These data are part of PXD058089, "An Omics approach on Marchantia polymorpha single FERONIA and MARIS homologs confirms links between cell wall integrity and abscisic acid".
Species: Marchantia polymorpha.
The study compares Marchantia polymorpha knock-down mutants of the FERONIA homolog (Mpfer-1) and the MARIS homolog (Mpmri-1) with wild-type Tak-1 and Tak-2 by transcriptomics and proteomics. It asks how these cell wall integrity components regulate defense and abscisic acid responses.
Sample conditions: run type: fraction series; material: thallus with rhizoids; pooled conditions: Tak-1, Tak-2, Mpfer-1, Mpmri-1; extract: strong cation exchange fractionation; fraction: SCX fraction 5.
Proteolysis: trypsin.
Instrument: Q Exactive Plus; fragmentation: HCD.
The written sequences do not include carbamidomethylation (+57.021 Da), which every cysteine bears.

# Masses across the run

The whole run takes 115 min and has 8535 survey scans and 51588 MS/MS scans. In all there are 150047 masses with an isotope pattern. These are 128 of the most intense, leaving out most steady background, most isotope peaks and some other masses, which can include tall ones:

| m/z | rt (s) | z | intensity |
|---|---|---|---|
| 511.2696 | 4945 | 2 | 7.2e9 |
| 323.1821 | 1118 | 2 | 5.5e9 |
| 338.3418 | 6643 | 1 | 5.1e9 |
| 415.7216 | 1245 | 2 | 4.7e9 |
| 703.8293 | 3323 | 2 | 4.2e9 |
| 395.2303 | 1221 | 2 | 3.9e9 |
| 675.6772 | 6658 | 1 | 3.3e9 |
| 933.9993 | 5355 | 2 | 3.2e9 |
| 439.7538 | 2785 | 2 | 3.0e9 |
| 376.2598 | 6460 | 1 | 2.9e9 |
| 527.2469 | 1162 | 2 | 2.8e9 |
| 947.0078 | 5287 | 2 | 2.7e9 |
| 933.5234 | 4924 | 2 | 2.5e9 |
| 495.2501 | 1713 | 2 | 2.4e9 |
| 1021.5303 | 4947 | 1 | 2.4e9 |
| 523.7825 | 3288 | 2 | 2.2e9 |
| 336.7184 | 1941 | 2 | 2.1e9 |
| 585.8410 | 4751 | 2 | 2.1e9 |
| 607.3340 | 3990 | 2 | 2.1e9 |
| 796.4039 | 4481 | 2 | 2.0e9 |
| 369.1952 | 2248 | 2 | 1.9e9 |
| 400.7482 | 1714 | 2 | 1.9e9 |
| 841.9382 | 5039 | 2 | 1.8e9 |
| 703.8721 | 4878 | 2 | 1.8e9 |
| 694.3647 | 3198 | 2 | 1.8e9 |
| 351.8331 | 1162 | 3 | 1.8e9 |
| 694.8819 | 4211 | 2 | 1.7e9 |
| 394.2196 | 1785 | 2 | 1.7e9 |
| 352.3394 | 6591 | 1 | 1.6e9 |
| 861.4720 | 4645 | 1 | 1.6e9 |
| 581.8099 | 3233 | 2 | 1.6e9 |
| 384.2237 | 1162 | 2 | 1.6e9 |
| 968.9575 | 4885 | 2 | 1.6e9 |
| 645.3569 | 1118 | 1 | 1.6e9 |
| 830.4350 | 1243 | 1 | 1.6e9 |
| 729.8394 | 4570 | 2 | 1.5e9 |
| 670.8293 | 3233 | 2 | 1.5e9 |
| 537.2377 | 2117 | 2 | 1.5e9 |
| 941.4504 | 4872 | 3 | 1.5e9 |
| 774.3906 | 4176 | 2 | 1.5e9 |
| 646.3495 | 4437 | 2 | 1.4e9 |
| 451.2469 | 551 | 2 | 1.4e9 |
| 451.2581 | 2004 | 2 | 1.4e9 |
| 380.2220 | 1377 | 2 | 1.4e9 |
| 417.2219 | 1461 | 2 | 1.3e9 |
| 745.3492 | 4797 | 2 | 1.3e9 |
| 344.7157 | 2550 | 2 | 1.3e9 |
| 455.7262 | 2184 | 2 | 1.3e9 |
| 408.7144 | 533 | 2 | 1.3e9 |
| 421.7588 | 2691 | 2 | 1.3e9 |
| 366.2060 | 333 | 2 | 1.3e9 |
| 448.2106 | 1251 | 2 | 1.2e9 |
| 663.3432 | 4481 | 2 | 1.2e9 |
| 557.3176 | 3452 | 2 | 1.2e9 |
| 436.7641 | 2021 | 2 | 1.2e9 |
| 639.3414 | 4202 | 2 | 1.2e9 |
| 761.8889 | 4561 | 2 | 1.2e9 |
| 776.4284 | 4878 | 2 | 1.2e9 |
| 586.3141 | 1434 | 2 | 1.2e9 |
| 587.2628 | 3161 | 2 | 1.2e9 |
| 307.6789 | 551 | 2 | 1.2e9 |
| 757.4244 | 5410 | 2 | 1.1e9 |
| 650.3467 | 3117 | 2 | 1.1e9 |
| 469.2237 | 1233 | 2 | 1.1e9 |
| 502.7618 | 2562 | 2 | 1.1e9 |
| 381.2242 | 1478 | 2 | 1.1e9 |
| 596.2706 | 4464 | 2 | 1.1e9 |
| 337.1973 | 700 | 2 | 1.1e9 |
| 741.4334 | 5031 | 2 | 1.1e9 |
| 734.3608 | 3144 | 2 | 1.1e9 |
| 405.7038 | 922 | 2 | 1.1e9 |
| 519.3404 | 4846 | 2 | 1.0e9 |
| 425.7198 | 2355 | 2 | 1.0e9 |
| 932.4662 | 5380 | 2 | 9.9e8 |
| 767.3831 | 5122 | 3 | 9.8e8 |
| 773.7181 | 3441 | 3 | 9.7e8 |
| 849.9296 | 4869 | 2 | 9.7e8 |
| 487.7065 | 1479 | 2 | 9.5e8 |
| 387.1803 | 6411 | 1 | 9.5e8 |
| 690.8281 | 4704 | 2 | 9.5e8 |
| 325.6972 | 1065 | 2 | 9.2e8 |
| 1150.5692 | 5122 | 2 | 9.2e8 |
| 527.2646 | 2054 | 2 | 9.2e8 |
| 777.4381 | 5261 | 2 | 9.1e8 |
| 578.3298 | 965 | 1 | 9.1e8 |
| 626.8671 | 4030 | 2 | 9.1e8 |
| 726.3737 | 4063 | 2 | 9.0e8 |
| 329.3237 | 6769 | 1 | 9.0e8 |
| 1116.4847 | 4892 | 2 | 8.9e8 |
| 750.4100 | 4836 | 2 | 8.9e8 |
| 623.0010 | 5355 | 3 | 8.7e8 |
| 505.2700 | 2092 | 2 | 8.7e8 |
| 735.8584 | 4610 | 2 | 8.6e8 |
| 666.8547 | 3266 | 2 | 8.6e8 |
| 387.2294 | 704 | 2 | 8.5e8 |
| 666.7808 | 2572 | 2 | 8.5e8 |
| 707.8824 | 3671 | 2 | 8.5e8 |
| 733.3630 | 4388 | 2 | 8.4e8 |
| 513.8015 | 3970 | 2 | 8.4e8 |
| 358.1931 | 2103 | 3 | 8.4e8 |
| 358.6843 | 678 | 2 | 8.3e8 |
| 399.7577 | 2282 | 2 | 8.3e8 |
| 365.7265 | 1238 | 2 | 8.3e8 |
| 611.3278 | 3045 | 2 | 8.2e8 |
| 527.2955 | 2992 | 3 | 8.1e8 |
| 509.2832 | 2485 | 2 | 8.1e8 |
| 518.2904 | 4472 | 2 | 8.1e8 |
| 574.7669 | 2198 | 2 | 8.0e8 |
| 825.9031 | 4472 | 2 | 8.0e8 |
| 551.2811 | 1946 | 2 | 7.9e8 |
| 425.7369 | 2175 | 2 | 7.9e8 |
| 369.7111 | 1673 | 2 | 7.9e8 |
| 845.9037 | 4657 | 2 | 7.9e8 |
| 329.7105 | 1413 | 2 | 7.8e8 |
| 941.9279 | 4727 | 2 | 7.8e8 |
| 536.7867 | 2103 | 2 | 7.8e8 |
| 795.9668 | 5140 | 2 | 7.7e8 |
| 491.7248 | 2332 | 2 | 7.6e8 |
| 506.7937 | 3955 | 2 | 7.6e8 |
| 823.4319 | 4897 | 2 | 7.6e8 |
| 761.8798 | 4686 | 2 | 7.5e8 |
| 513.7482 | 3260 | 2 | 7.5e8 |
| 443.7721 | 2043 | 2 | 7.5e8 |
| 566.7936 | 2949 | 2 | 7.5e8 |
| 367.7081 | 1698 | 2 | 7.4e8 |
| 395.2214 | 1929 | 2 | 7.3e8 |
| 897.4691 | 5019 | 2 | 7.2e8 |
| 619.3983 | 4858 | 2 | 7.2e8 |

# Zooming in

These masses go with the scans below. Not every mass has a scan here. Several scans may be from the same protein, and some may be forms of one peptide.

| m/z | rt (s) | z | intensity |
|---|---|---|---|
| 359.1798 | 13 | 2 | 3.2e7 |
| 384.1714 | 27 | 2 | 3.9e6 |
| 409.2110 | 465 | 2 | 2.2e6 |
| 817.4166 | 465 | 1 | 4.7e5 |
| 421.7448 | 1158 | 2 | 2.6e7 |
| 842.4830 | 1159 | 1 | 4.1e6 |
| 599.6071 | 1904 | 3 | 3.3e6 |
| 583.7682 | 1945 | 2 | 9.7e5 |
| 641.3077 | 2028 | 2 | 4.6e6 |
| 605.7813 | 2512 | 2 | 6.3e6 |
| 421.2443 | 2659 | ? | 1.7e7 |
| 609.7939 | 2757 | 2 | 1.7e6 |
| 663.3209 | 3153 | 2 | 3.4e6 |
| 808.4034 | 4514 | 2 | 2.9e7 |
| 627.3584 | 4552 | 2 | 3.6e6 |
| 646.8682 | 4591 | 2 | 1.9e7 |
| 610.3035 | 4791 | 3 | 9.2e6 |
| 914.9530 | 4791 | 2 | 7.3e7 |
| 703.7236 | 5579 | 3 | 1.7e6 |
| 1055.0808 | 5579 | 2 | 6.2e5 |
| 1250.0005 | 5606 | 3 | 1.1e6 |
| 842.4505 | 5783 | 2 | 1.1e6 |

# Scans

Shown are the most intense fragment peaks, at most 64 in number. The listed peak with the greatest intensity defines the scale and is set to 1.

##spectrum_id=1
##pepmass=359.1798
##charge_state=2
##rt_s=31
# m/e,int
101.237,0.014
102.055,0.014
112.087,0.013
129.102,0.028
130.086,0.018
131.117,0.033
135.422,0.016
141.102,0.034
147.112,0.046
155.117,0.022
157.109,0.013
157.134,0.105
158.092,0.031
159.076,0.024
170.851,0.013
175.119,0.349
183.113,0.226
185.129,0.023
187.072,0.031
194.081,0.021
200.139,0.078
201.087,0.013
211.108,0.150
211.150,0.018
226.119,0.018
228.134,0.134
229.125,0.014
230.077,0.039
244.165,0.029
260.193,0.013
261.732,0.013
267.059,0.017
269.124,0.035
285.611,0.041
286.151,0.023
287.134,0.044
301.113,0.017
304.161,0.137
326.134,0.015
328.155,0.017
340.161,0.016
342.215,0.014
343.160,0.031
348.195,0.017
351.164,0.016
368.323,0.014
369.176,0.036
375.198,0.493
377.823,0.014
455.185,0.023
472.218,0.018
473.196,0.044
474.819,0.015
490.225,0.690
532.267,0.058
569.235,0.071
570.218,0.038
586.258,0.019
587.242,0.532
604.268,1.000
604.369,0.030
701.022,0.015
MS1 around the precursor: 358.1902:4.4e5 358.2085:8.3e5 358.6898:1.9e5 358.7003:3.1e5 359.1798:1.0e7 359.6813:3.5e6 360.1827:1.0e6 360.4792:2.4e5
Peptide: LGGDAER (low); else LGDGAER (very low)
These differ by one swap of neighbours.
Assigned peaks (first sequence): 102.055 Imm-E, 112.087 Imm-R-NH3, 157.109 y1-H2O, 158.092 y1-NH3, 159.076 int(DA-CO), 175.119 y1, 187.072 int(DA), 200.139 a3, 201.087 int(AE), 228.134 b3, 230.077 int(GGD), 286.151 y2-H2O, 287.134 y2-NH3, 301.113 int(GGDA), 304.161 y2, 343.160 b4, 375.198 y3, 472.218 y4-H2O, 473.196 y4-NH3, 490.225 y4, 586.258 y6-H2O, 587.242 y6-NH3, 604.268 y6

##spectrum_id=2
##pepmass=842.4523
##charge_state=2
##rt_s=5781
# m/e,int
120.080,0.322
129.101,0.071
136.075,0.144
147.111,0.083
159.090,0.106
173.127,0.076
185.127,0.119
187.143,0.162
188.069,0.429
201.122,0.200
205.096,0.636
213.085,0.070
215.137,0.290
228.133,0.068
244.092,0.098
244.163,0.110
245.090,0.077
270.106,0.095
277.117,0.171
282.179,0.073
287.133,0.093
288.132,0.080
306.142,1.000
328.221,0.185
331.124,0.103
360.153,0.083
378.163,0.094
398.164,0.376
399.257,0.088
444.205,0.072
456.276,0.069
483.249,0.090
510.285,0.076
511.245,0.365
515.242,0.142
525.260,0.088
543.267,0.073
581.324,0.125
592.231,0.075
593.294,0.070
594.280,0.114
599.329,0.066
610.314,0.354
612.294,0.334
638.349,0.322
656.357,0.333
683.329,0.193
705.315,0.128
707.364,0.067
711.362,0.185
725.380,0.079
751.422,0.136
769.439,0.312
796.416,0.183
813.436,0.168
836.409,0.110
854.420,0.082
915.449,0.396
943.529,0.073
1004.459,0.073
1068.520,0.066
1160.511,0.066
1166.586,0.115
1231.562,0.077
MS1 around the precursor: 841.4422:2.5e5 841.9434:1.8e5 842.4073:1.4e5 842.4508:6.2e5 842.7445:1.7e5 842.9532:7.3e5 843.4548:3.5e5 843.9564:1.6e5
Peptide: TLLAEAGIPDGQIVTW (high)
Assigned peaks: 159.090 Imm-W, 173.127 int(VT-CO), 185.127 int(LA), 187.143 a2, 201.122 int(VT), 205.096 y1, 213.085 int(PD), 215.137 b2, 270.106 int(PDG), 288.132 y2-H2O, 306.142 y2, 328.221 b3, 398.164 int(PDGQ), 399.257 b4, 510.285 b5-H2O, 511.245 int(PDGQI), 581.324 b6-H2O, 599.329 b6, 610.314 int(PDGQIV), 638.349 b7-H2O, 656.357 b7, 751.422 b8-H2O, 769.439 b8, 915.449 y8, 1068.520 y10-NH3, 1166.586 b12

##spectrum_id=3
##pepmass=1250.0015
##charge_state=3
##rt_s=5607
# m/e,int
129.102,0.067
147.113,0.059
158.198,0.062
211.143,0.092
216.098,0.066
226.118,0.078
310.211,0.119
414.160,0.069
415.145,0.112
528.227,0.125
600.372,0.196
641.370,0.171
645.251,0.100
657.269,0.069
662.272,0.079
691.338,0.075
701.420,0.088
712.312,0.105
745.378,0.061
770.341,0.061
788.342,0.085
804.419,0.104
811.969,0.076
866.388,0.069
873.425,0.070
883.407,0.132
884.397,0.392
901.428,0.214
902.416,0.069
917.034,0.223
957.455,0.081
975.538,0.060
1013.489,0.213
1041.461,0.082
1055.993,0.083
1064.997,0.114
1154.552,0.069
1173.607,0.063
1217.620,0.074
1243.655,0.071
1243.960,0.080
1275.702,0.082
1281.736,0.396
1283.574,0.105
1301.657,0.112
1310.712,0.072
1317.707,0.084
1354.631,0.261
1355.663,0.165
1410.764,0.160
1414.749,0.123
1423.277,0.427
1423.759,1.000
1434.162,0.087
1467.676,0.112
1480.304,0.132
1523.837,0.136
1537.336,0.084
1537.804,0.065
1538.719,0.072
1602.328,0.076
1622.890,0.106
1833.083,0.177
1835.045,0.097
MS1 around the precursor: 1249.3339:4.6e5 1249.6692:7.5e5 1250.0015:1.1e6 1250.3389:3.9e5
Peptide: QSTDLENLPQATSELTNAPIVIEPQLELTPDKLK with an M+2 precursor (medium); else QSTDLENLPQATSELTN[+0.9840]APIVIEPQLELTPDKLK with an M+1 precursor (very low)
Deamidation and a 13C precursor both add about 1 Da.
Assigned peaks (first sequence): 129.102 y1-H2O, 147.113 y1, 211.143 int(LP), 216.098 b2, 226.118 int(PQ), 310.211 int(PIV), 414.160 b4-H2O, 415.145 b4-NH3, 528.227 b5-NH3, 600.372 y5, 641.370 y11 2+, 657.269 b6-NH3, 701.420 y6, 770.341 b7-H2O, 788.342 b7, 811.969 y14 2+, 873.425 a8, 883.407 b8-H2O, 884.397 b8-NH3, 901.428 b8, 917.034 y16 2+, 1243.655 p-NH3 3+, 1281.736 y11, 1310.712 y24 2+, 1410.764 y12, 1414.749 y26-NH3 2+, 1423.277 y26 2+, 1833.083 y16

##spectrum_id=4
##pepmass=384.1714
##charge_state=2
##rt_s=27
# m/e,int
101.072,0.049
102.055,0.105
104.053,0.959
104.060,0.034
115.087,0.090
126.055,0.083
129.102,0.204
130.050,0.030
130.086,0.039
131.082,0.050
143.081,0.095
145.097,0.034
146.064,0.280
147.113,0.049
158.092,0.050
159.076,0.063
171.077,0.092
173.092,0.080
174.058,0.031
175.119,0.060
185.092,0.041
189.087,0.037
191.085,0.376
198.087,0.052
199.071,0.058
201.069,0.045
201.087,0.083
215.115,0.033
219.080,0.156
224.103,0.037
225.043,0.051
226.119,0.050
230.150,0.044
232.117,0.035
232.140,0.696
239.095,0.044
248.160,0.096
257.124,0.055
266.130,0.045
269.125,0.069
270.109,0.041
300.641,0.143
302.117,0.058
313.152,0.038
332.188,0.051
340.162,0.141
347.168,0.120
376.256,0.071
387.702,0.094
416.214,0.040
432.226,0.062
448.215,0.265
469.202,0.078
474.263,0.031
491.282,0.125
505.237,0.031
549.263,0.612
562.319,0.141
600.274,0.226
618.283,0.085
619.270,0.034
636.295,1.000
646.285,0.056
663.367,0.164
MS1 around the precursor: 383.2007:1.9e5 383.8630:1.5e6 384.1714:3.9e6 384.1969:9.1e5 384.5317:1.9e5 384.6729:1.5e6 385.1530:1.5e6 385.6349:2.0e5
Peptide: MSTTDGR (high)
Assigned peaks: 104.053 Imm-M, 158.092 y1-NH3, 171.077 int(ST-H2O), 175.119 y1, 189.087 int(ST), 191.085 a2, 201.069 b2-H2O, 215.115 y2-NH3, 219.080 b2, 232.140 y2, 266.130 y5-H2O 2+, 302.117 b3-H2O, 347.168 y3, 448.215 y4, 549.263 y5, 618.283 y6-H2O, 619.270 y6-NH3, 636.295 y6
Further peaks fit a co-eluting peptide: QSAAETADKTK, 3+, precursor 383.86. Ions: 147.113 y1, 248.160 y2, 376.256 y3, 491.282 y4, 562.319 y5, 663.367 y6

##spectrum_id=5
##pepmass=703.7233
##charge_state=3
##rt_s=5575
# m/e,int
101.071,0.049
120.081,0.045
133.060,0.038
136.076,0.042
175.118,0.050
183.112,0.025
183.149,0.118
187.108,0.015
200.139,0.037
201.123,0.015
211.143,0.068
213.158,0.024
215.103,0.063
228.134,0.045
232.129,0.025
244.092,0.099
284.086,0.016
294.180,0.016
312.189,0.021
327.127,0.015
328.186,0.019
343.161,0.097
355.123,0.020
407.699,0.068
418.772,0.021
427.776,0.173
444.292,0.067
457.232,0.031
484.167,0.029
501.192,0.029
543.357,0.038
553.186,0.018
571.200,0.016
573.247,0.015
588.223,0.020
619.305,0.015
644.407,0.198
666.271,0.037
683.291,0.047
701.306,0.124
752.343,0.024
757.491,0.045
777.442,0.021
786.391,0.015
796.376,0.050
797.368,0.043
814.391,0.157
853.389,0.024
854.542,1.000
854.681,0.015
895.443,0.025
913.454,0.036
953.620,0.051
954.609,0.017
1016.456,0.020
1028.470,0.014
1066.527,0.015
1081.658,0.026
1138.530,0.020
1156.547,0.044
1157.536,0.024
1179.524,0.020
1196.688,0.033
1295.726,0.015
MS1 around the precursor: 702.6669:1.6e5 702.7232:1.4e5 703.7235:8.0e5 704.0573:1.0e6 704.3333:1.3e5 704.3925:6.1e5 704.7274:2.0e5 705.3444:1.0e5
Peptide: QGDAESLIVDQVPITVGLVR (high)
Assigned peaks: 101.071 a1, 175.118 y1, 183.112 int(SL-H2O), 183.149 int(PI-CO), 187.108 int(VD-CO), 200.139 int(QV-CO), 201.123 int(SL), 211.143 int(PI), 213.158 int(IV), 215.103 int(VD), 228.134 int(QV), 244.092 int(DQ), 284.086 b3-NH3, 294.180 int(PIT-H2O), 312.189 int(PIT), 328.186 int(IVD), 343.161 int(VDQ), 355.123 b4-NH3, 418.772 y8-H2O 2+, 427.776 y8 2+, 444.292 y4, 484.167 b5-NH3, 501.192 b5, 543.357 y5, 571.200 b6-NH3, 588.223 b6, 644.407 y6, 683.291 b7-H2O, 701.306 b7, 757.491 y7, 786.391 a8, 796.376 b8-H2O, 797.368 b8-NH3, 814.391 b8, 854.542 y8, 895.443 b9-H2O, 913.454 b9, 953.620 y9, 1081.658 y10, 1138.530 b11-H2O, 1156.547 b11, 1196.688 y11

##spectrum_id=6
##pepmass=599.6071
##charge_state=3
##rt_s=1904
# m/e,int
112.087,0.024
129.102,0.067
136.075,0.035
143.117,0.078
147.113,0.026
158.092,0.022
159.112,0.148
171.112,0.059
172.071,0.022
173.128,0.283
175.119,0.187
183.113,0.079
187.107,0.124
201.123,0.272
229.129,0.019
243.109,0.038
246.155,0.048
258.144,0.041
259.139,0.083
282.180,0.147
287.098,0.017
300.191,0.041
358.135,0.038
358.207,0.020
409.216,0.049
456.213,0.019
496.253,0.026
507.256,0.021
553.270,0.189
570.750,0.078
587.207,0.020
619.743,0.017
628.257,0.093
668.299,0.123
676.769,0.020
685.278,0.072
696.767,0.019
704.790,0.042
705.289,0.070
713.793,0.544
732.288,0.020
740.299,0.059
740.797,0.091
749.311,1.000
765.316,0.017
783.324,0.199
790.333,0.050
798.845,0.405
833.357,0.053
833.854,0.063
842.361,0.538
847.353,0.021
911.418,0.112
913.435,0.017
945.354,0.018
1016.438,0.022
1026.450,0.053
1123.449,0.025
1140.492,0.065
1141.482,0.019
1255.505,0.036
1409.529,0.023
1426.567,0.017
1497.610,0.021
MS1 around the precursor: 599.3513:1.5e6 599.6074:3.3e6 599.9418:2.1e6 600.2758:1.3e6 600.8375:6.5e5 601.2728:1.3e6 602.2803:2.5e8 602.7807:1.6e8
Peptide: ISVAGNDNDKDDGSYAR (high)
Assigned peaks: 112.087 Imm-R-NH3, 136.075 Imm-Y, 143.117 int(VA-CO), 158.092 y1-NH3, 159.112 int(SV-CO), 171.112 int(VA), 172.071 int(GN), 173.128 a2, 175.119 y1, 183.113 b2-H2O, 187.107 int(SV), 201.123 b2, 229.129 y2-NH3, 243.109 int(AGN), 246.155 y2, 258.144 int(SVA), 282.180 b3-H2O, 287.098 int(GND), 300.191 b3, 358.135 int(AGND), 409.216 y3, 456.213 y8 2+, 496.253 y4, 553.270 y5, 570.750 y10 2+, 619.743 y11-NH3 2+, 628.257 y11 2+, 668.299 y6, 676.769 y12-NH3 2+, 685.278 y12 2+, 704.790 y13-H2O 2+, 705.289 y13-NH3 2+, 713.793 y13 2+, 740.299 y14-H2O 2+, 740.797 y14-NH3 2+, 749.311 y14 2+, 765.316 y7-H2O, 783.324 y7, 790.333 y15-NH3 2+, 798.845 y15 2+, 833.357 y16-H2O 2+, 833.854 y16-NH3 2+, 842.361 y16 2+, 911.418 y8, 1026.450 y9, 1123.449 y10-NH3, 1140.492 y10, 1255.505 y11, 1426.567 y13, 1497.610 y14

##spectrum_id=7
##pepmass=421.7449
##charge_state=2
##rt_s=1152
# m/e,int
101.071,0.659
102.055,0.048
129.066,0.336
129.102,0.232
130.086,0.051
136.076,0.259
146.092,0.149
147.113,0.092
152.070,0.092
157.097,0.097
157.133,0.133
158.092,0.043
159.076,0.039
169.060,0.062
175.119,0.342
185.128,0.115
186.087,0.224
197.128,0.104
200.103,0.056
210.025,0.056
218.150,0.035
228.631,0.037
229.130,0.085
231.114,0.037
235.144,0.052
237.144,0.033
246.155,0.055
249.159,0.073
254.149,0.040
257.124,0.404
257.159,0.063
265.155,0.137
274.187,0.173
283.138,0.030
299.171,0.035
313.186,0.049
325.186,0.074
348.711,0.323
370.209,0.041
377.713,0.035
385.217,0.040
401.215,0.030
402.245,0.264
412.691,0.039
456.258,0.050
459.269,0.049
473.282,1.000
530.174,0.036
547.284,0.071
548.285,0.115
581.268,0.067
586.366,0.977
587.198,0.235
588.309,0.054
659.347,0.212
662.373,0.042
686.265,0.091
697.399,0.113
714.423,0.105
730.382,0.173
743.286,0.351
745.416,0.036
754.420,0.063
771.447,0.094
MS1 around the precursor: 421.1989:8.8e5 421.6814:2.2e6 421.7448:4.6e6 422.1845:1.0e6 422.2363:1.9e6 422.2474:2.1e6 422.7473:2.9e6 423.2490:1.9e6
Peptide: AGQLAQVR (high)
Assigned peaks: 101.071 a2, 129.066 b2, 157.133 int(LA-CO), 158.092 y1-NH3, 175.119 y1, 185.128 int(LA), 186.087 int(GQ), 200.103 int(AQ), 228.631 y4-NH3 2+, 229.130 a3, 237.144 y4 2+, 257.124 b3, 257.159 y2-NH3, 274.187 y2, 299.171 int(GQL), 313.186 int(QLA), 370.209 b4, 377.713 y7-NH3 2+, 385.217 y3-NH3, 402.245 y3, 456.258 y4-NH3, 473.282 y4, 586.366 y5, 697.399 y6-NH3, 714.423 y6, 754.420 y7-NH3, 771.447 y7

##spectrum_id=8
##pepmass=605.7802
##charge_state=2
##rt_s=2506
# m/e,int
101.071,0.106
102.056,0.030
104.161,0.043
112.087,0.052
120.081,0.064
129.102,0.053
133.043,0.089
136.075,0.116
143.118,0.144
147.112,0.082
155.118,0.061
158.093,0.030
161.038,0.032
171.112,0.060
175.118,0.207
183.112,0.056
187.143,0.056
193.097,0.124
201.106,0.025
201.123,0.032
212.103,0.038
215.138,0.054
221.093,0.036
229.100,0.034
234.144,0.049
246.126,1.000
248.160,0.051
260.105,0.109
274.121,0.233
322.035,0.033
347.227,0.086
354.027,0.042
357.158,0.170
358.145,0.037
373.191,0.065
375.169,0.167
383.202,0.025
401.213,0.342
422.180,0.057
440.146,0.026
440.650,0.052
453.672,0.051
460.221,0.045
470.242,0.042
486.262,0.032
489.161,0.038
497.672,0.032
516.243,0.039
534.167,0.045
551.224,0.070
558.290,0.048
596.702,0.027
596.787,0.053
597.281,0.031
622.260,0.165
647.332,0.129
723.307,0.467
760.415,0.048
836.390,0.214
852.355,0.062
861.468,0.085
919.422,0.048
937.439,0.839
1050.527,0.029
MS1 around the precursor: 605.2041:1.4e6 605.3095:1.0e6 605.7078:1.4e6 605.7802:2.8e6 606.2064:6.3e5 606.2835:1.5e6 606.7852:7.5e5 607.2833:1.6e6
Peptide: CITLTAECSR (high)
Assigned peaks: 102.056 Imm-E, 112.087 Imm-R-NH3, 133.043 a1, 158.093 y1-NH3, 175.118 y1, 187.143 int(IT-CO), 215.138 int(IT), 246.126 a2, 274.121 b2, 357.158 b3-H2O, 375.169 b3, 422.180 y3, 460.221 y8-H2O 2+, 470.242 b4-H2O, 551.224 y4, 622.260 y5, 723.307 y6, 836.390 y7, 919.422 y8-H2O, 937.439 y8, 1050.527 y9

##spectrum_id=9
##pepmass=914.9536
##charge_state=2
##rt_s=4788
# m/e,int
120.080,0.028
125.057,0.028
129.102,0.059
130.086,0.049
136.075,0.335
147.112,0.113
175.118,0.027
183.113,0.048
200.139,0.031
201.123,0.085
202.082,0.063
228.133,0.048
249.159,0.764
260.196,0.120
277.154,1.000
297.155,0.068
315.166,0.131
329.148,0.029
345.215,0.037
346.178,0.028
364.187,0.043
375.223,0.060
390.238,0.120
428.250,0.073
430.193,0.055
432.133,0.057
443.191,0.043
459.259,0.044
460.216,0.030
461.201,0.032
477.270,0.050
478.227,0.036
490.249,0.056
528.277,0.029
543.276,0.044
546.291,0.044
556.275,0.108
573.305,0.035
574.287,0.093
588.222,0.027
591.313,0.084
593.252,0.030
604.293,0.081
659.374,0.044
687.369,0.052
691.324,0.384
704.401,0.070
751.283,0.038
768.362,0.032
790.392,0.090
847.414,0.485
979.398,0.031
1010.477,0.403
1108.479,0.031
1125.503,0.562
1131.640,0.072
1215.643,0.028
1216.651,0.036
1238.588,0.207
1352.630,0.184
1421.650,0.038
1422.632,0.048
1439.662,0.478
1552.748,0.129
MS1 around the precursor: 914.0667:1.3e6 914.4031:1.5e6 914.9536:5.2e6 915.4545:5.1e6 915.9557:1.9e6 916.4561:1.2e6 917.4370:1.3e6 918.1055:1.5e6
Peptide: LYISNLDYGVSNDDIK (high)
Assigned peaks: 129.102 y1-H2O, 130.086 y1-NH3, 136.075 Imm-Y, 147.112 y1, 183.113 int(IS-H2O), 200.139 int(NL-CO), 201.123 int(IS), 202.082 int(SN), 228.133 int(NL), 249.159 a2, 260.196 y2, 277.154 b2, 297.155 int(ISN-H2O), 315.166 int(ISN), 346.178 int(YIS-H2O), 364.187 int(YIS), 375.223 y3, 390.238 b3, 428.250 int(ISNL), 430.193 int(SNLD), 432.133 int(SNDD), 459.259 b4-H2O, 477.270 b4, 478.227 int(YISN), 490.249 y4, 573.305 b5-H2O, 574.287 b5-NH3, 591.313 b5, 604.293 y5, 687.369 b6-NH3, 691.324 y6, 704.401 b6, 768.362 y14-NH3 2+, 790.392 y7, 847.414 y8, 1010.477 y9, 1108.479 y10-NH3, 1125.503 y10, 1238.588 y11, 1352.630 y12, 1421.650 y13-H2O, 1422.632 y13-NH3, 1439.662 y13, 1552.748 y14

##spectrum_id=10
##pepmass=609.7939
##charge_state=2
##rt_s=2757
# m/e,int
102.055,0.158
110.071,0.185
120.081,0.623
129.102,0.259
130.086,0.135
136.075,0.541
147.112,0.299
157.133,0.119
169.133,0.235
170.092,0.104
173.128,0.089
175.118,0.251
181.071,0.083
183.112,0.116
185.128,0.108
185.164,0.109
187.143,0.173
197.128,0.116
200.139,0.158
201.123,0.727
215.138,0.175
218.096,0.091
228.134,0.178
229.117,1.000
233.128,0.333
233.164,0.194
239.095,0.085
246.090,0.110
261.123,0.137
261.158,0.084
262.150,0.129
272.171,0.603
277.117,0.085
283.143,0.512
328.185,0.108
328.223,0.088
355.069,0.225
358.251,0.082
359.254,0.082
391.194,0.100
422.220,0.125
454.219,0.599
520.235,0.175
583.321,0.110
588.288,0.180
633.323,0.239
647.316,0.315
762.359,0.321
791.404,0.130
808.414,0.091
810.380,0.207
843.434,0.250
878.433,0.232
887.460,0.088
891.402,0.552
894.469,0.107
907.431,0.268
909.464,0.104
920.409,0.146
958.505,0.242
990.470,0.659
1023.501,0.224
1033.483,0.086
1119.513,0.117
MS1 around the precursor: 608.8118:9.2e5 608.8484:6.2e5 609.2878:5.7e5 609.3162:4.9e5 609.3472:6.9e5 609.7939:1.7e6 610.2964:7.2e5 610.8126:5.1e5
Peptide: VEVEEIEESR (high)
Assigned peaks: 102.055 Imm-E, 175.118 y1, 201.123 a2, 229.117 b2, 262.150 y2, 328.185 b3, 391.194 y3, 520.235 y4, 633.323 y5, 762.359 y6, 810.380 b7-H2O, 891.402 y7, 990.470 y8, 1119.513 y9

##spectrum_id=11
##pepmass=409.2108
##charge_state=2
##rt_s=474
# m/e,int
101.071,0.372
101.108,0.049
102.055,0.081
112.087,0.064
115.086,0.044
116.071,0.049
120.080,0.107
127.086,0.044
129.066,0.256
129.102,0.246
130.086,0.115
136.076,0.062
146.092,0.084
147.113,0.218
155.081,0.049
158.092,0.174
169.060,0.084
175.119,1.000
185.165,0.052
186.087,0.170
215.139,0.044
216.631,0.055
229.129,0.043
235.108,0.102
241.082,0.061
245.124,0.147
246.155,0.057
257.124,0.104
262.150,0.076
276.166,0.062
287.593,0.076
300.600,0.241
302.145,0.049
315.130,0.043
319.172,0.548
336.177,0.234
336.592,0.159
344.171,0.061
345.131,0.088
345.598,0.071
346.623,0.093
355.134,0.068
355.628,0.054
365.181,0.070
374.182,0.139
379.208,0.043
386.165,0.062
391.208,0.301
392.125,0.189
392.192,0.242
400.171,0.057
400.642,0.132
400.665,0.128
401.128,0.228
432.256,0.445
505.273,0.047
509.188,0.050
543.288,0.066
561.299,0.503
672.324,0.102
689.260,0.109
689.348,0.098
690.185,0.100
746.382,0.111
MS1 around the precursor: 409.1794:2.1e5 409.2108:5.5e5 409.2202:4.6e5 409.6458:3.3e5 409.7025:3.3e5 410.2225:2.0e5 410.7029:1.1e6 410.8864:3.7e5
Peptide: AGQELGSR (high)
Assigned peaks: 101.071 a2, 102.055 Imm-E, 112.087 Imm-R-NH3, 129.066 b2, 158.092 y1-NH3, 175.119 y1, 186.087 int(GQ), 216.631 y4 2+, 229.129 a3, 245.124 y2-NH3, 257.124 b3, 262.150 y2, 302.145 y3-NH3, 315.130 int(GQE), 319.172 y3, 336.177 y6-H2O 2+, 365.181 y7-NH3 2+, 386.165 b4, 432.256 y4, 543.288 y5-H2O, 561.299 y5, 672.324 y6-NH3, 746.382 y7

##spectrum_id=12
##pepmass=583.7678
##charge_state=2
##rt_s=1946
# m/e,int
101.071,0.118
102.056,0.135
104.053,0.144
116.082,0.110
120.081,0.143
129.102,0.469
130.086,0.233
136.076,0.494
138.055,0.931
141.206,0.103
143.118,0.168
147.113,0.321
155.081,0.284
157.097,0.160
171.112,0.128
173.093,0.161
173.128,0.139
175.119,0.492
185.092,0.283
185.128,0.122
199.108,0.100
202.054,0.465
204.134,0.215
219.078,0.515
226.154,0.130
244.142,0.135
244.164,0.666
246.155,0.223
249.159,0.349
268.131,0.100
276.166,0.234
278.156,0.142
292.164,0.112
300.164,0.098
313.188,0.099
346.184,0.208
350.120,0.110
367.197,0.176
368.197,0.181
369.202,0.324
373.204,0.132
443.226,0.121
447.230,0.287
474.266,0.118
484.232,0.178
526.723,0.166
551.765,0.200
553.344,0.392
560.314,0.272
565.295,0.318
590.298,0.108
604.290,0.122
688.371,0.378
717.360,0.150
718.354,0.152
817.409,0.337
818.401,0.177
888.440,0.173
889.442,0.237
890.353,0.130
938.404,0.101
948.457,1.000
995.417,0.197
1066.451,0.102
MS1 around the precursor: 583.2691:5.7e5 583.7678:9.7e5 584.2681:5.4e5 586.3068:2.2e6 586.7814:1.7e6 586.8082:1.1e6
Peptide: AM[+15.9949]MEQLTGNR (high)
Assigned peaks: 101.071 Imm-Q, 102.056 Imm-E, 104.053 Imm-M, 155.081 b2-CH4SO, 175.119 y1, 219.078 b2, 346.184 y3, 350.120 b3, 447.230 y4, 551.765 p-CH4SO 2+, 560.314 y5, 688.371 y6, 817.409 y7, 948.457 y8

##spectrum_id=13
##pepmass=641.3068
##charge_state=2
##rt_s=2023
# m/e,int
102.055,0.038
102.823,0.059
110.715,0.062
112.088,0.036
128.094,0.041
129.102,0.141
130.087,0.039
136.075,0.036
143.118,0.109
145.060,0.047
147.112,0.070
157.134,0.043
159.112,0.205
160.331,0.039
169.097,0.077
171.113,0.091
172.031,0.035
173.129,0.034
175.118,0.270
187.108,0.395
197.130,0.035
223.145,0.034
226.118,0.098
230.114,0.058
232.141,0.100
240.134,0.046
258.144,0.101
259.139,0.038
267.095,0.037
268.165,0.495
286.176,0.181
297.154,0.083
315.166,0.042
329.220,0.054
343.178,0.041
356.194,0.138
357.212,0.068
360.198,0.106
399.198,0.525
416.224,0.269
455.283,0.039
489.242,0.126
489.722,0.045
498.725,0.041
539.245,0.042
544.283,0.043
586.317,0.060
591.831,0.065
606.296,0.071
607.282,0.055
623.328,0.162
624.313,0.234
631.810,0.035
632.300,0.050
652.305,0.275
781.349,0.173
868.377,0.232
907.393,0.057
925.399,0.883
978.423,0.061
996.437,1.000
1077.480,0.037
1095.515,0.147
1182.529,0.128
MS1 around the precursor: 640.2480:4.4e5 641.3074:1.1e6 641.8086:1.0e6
Peptide: VSVAGSEYEQGR (high)
Assigned peaks: 102.055 Imm-E, 112.088 Imm-R-NH3, 136.075 Imm-Y, 143.118 int(VA-CO), 145.060 int(GS), 159.112 a2, 169.097 b2-H2O, 171.113 int(VA), 175.118 y1, 187.108 b2, 232.141 y2, 240.134 int(SVA-H2O), 258.144 int(SVA), 268.165 b3-H2O, 286.176 b3, 315.166 int(SVAG), 329.220 a4, 357.212 b4, 360.198 y3, 489.242 y4, 489.722 y9-H2O 2+, 498.725 y9 2+, 539.245 y10-H2O 2+, 632.300 p-H2O 2+, 652.305 y5, 781.349 y6, 868.377 y7, 907.393 y8-H2O, 925.399 y8, 978.423 y9-H2O, 996.437 y9, 1095.515 y10, 1182.529 y11

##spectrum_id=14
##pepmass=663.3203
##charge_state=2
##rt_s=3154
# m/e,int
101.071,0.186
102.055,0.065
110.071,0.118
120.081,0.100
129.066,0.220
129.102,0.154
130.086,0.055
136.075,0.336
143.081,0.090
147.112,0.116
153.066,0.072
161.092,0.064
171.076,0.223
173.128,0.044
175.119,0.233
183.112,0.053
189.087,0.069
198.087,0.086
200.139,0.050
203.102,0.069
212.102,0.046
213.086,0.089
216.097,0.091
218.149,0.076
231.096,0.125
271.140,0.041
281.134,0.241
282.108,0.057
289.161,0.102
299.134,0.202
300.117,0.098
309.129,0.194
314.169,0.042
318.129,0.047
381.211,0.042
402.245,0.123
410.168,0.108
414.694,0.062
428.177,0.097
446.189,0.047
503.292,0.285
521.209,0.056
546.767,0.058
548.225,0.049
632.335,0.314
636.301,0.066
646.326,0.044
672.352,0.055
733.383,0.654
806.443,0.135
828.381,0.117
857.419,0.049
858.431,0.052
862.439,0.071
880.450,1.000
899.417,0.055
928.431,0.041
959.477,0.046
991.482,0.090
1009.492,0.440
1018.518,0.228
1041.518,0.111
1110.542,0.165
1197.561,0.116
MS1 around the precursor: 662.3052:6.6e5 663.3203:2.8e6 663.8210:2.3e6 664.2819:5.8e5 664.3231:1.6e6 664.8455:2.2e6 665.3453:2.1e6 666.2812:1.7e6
Peptide: GASTEFTETLNR (high)
Assigned peaks: 101.071 a2, 102.055 Imm-E, 120.081 Imm-F, 129.066 b2, 161.092 int(ST-CO), 171.076 int(ST-H2O), 175.119 y1, 189.087 int(ST), 198.087 b3-H2O, 203.102 int(TE-CO), 213.086 int(TE-H2O), 216.097 b3, 231.096 int(TE), 289.161 y2, 299.134 b4-H2O, 300.117 int(STE-H2O), 318.129 int(STE), 402.245 y3, 428.177 b5-H2O, 446.189 b5, 503.292 y4, 546.767 y9-H2O 2+, 632.335 y5, 733.383 y6, 862.439 y7-H2O, 880.450 y7, 991.482 y8-H2O, 1009.492 y8, 1110.542 y9, 1197.561 y10

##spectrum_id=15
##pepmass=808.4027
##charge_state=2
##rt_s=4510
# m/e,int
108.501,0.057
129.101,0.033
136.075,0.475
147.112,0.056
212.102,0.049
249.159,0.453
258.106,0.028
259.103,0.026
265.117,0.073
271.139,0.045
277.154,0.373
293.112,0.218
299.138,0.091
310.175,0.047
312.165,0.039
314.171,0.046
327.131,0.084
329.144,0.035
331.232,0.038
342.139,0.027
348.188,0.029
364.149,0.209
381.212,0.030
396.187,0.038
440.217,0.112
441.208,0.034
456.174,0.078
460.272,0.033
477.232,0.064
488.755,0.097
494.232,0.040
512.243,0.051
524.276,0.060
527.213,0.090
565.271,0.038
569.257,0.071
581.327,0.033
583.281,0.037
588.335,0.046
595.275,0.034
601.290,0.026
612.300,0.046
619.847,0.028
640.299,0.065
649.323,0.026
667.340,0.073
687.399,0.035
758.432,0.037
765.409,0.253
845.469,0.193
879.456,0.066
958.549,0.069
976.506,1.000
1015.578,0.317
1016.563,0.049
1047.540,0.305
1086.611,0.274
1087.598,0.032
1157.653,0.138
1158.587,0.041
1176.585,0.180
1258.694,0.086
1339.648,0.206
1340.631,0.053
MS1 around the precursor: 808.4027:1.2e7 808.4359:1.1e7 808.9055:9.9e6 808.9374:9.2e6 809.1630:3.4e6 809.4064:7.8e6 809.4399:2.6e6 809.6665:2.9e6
Peptide: LYYEAPNPSSLAYK (high)
Assigned peaks: 129.101 y1-H2O, 136.075 Imm-Y, 147.112 y1, 212.102 int(PN), 249.159 a2, 265.117 int(YE-CO), 277.154 b2, 293.112 int(YE), 299.138 int(YY-CO), 310.175 y2, 327.131 int(YY), 348.188 int(LAY), 364.149 int(YEA), 381.212 y3, 396.187 int(PNPS), 440.217 b3, 456.174 int(YYE), 488.755 y9 2+, 524.276 y10 2+, 527.213 int(YYEA), 569.257 b4, 581.327 y5, 612.300 a5, 640.299 b5, 765.409 y7, 879.456 y8, 976.506 y9, 1047.540 y10, 1176.585 y11, 1339.648 y12
Further peaks fit a co-eluting peptide: VGGGSTAAGLSAVQEAIK, 2+, precursor 808.44. Ions: 271.139 b4, 331.232 y3, 460.272 y4, 588.335 y5, 601.290 b8, 687.399 y6, 845.469 y8, 958.549 y9, 1015.578 y10, 1086.611 y11, 1157.653 y12, 1258.694 y13

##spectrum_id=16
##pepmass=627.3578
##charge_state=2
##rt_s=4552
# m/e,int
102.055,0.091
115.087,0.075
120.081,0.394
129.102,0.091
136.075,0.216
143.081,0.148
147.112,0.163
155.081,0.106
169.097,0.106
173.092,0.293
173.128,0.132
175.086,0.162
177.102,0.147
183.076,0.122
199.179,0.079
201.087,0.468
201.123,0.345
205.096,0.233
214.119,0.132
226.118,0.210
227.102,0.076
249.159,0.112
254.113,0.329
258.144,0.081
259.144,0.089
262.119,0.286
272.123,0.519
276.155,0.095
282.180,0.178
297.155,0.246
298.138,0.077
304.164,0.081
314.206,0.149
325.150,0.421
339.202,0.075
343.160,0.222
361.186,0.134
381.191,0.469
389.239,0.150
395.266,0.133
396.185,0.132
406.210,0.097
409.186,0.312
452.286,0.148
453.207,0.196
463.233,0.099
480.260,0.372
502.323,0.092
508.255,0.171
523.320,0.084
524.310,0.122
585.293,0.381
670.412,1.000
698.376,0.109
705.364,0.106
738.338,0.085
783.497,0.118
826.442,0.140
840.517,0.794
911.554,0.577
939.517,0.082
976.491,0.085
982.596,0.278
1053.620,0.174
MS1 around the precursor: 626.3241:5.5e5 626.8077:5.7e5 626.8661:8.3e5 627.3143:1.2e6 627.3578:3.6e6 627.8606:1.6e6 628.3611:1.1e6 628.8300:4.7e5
Peptide: EAAAAGLPALIEK (high)
Assigned peaks: 102.055 a1, 115.087 int(AA-CO), 129.102 y1-H2O, 143.081 int(AA), 147.112 y1, 169.097 int(PA), 173.092 a2, 183.076 b2-H2O, 201.087 b2, 214.119 int(AAA), 254.113 b3-H2O, 258.144 y2-H2O, 272.123 b3, 276.155 y2, 282.180 int(LPA), 325.150 b4-H2O, 339.202 int(AGLP), 343.160 b4, 389.239 y3, 395.266 int(LPAL), 396.185 b5-H2O, 453.207 b6-H2O, 502.323 y4, 524.310 int(PALIE), 670.412 y6, 783.497 y7, 840.517 y8, 911.554 y9, 982.596 y10, 1053.620 y11

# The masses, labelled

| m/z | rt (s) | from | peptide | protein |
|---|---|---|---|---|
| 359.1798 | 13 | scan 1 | LGGDAER (only a guess) | - |
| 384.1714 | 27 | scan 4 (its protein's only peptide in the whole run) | MSTTDGR | 50S ribosomal protein L34, chloroplastic (A0A176VG52) (rests on one peptide) |
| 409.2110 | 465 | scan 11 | AGQELGSR | HTH OST-type domain-containing protein (A0A176VRC5) |
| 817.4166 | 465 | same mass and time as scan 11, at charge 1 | AGQELGSR | HTH OST-type domain-containing protein (A0A176VRC5) |
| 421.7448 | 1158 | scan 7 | AGQLAQVR | FAD-binding FR-type domain-containing protein (A0AAF6AT68) |
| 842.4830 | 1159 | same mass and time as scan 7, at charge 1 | AGQLAQVR | FAD-binding FR-type domain-containing protein (A0AAF6AT68) |
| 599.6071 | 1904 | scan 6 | ISVAGNDNDKDDGSYAR | HTH OST-type domain-containing protein (A0A176VRC5) |
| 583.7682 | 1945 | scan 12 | AM[+15.9949]MEQLTGNR | Mediator complex subunit 23 (A0A176VF58) |
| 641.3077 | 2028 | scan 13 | VSVAGSEYEQGR | HTH OST-type domain-containing protein (A0A176VRC5) |
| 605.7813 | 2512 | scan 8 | CITLTAECSR | FAD-binding FR-type domain-containing protein (A0AAF6AT68) |
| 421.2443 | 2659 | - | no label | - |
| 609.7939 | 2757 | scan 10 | VEVEEIEESR | GTPase Der (A0A176WHE9) |
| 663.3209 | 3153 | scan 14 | GASTEFTETLNR | Mediator complex subunit 23 (A0A176VF58) |
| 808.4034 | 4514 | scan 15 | LYYEAPNPSSLAYK | FAD-binding FR-type domain-containing protein (A0AAF6AT68) |
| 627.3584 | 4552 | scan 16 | EAAAAGLPALIEK | GTPase Der (A0A176WHE9) |
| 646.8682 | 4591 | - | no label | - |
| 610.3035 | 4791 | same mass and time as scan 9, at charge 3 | LYISNLDYGVSNDDIK | RRM domain-containing protein (A0A2R6XGL5) |
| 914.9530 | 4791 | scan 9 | LYISNLDYGVSNDDIK | RRM domain-containing protein (A0A2R6XGL5) |
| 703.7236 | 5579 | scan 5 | QGDAESLIVDQVPITVGLVR | HTH OST-type domain-containing protein (A0A176VRC5) |
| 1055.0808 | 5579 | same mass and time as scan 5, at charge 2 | QGDAESLIVDQVPITVGLVR | HTH OST-type domain-containing protein (A0A176VRC5) |
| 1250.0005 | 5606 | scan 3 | QSTDLENLPQATSELTNAPIVIEPQLELTPDKLK with an M+2 precursor (uncertain) | HTH OST-type domain-containing protein (A0A176VRC5) |
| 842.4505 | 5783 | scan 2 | TLLAEAGIPDGQIVTW | FAD-binding FR-type domain-containing protein (A0AAF6AT68) |

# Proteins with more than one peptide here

- Scans 2, 7, 8 and 15: 4 peptides of FAD-binding FR-type domain-containing protein (Mp_1g22640, A0AAF6AT68). These scans cover residues 117-126, 138-145, 276-289 and 353-368 of its 372 residues.
- Scans 3, 5, 6, 11 and 13: 5 peptides of HTH OST-type domain-containing protein (AXG93_961s1250, A0A176VRC5). These scans cover residues 381-397, 509-520, 831-864, 1131-1150 and 1205-1212 of its 1874 residues.
- Scans 10 and 16: 2 peptides of GTPase Der (AXG93_3242s1310, A0A176WHE9). These scans cover residues 150-159 and 254-266 of its 663 residues.
- Scans 12 and 14: 2 peptides of Mediator complex subunit 23 (AXG93_2839s1070, A0A176VF58). These scans cover residues 607-616 and 843-854 of its 1640 residues.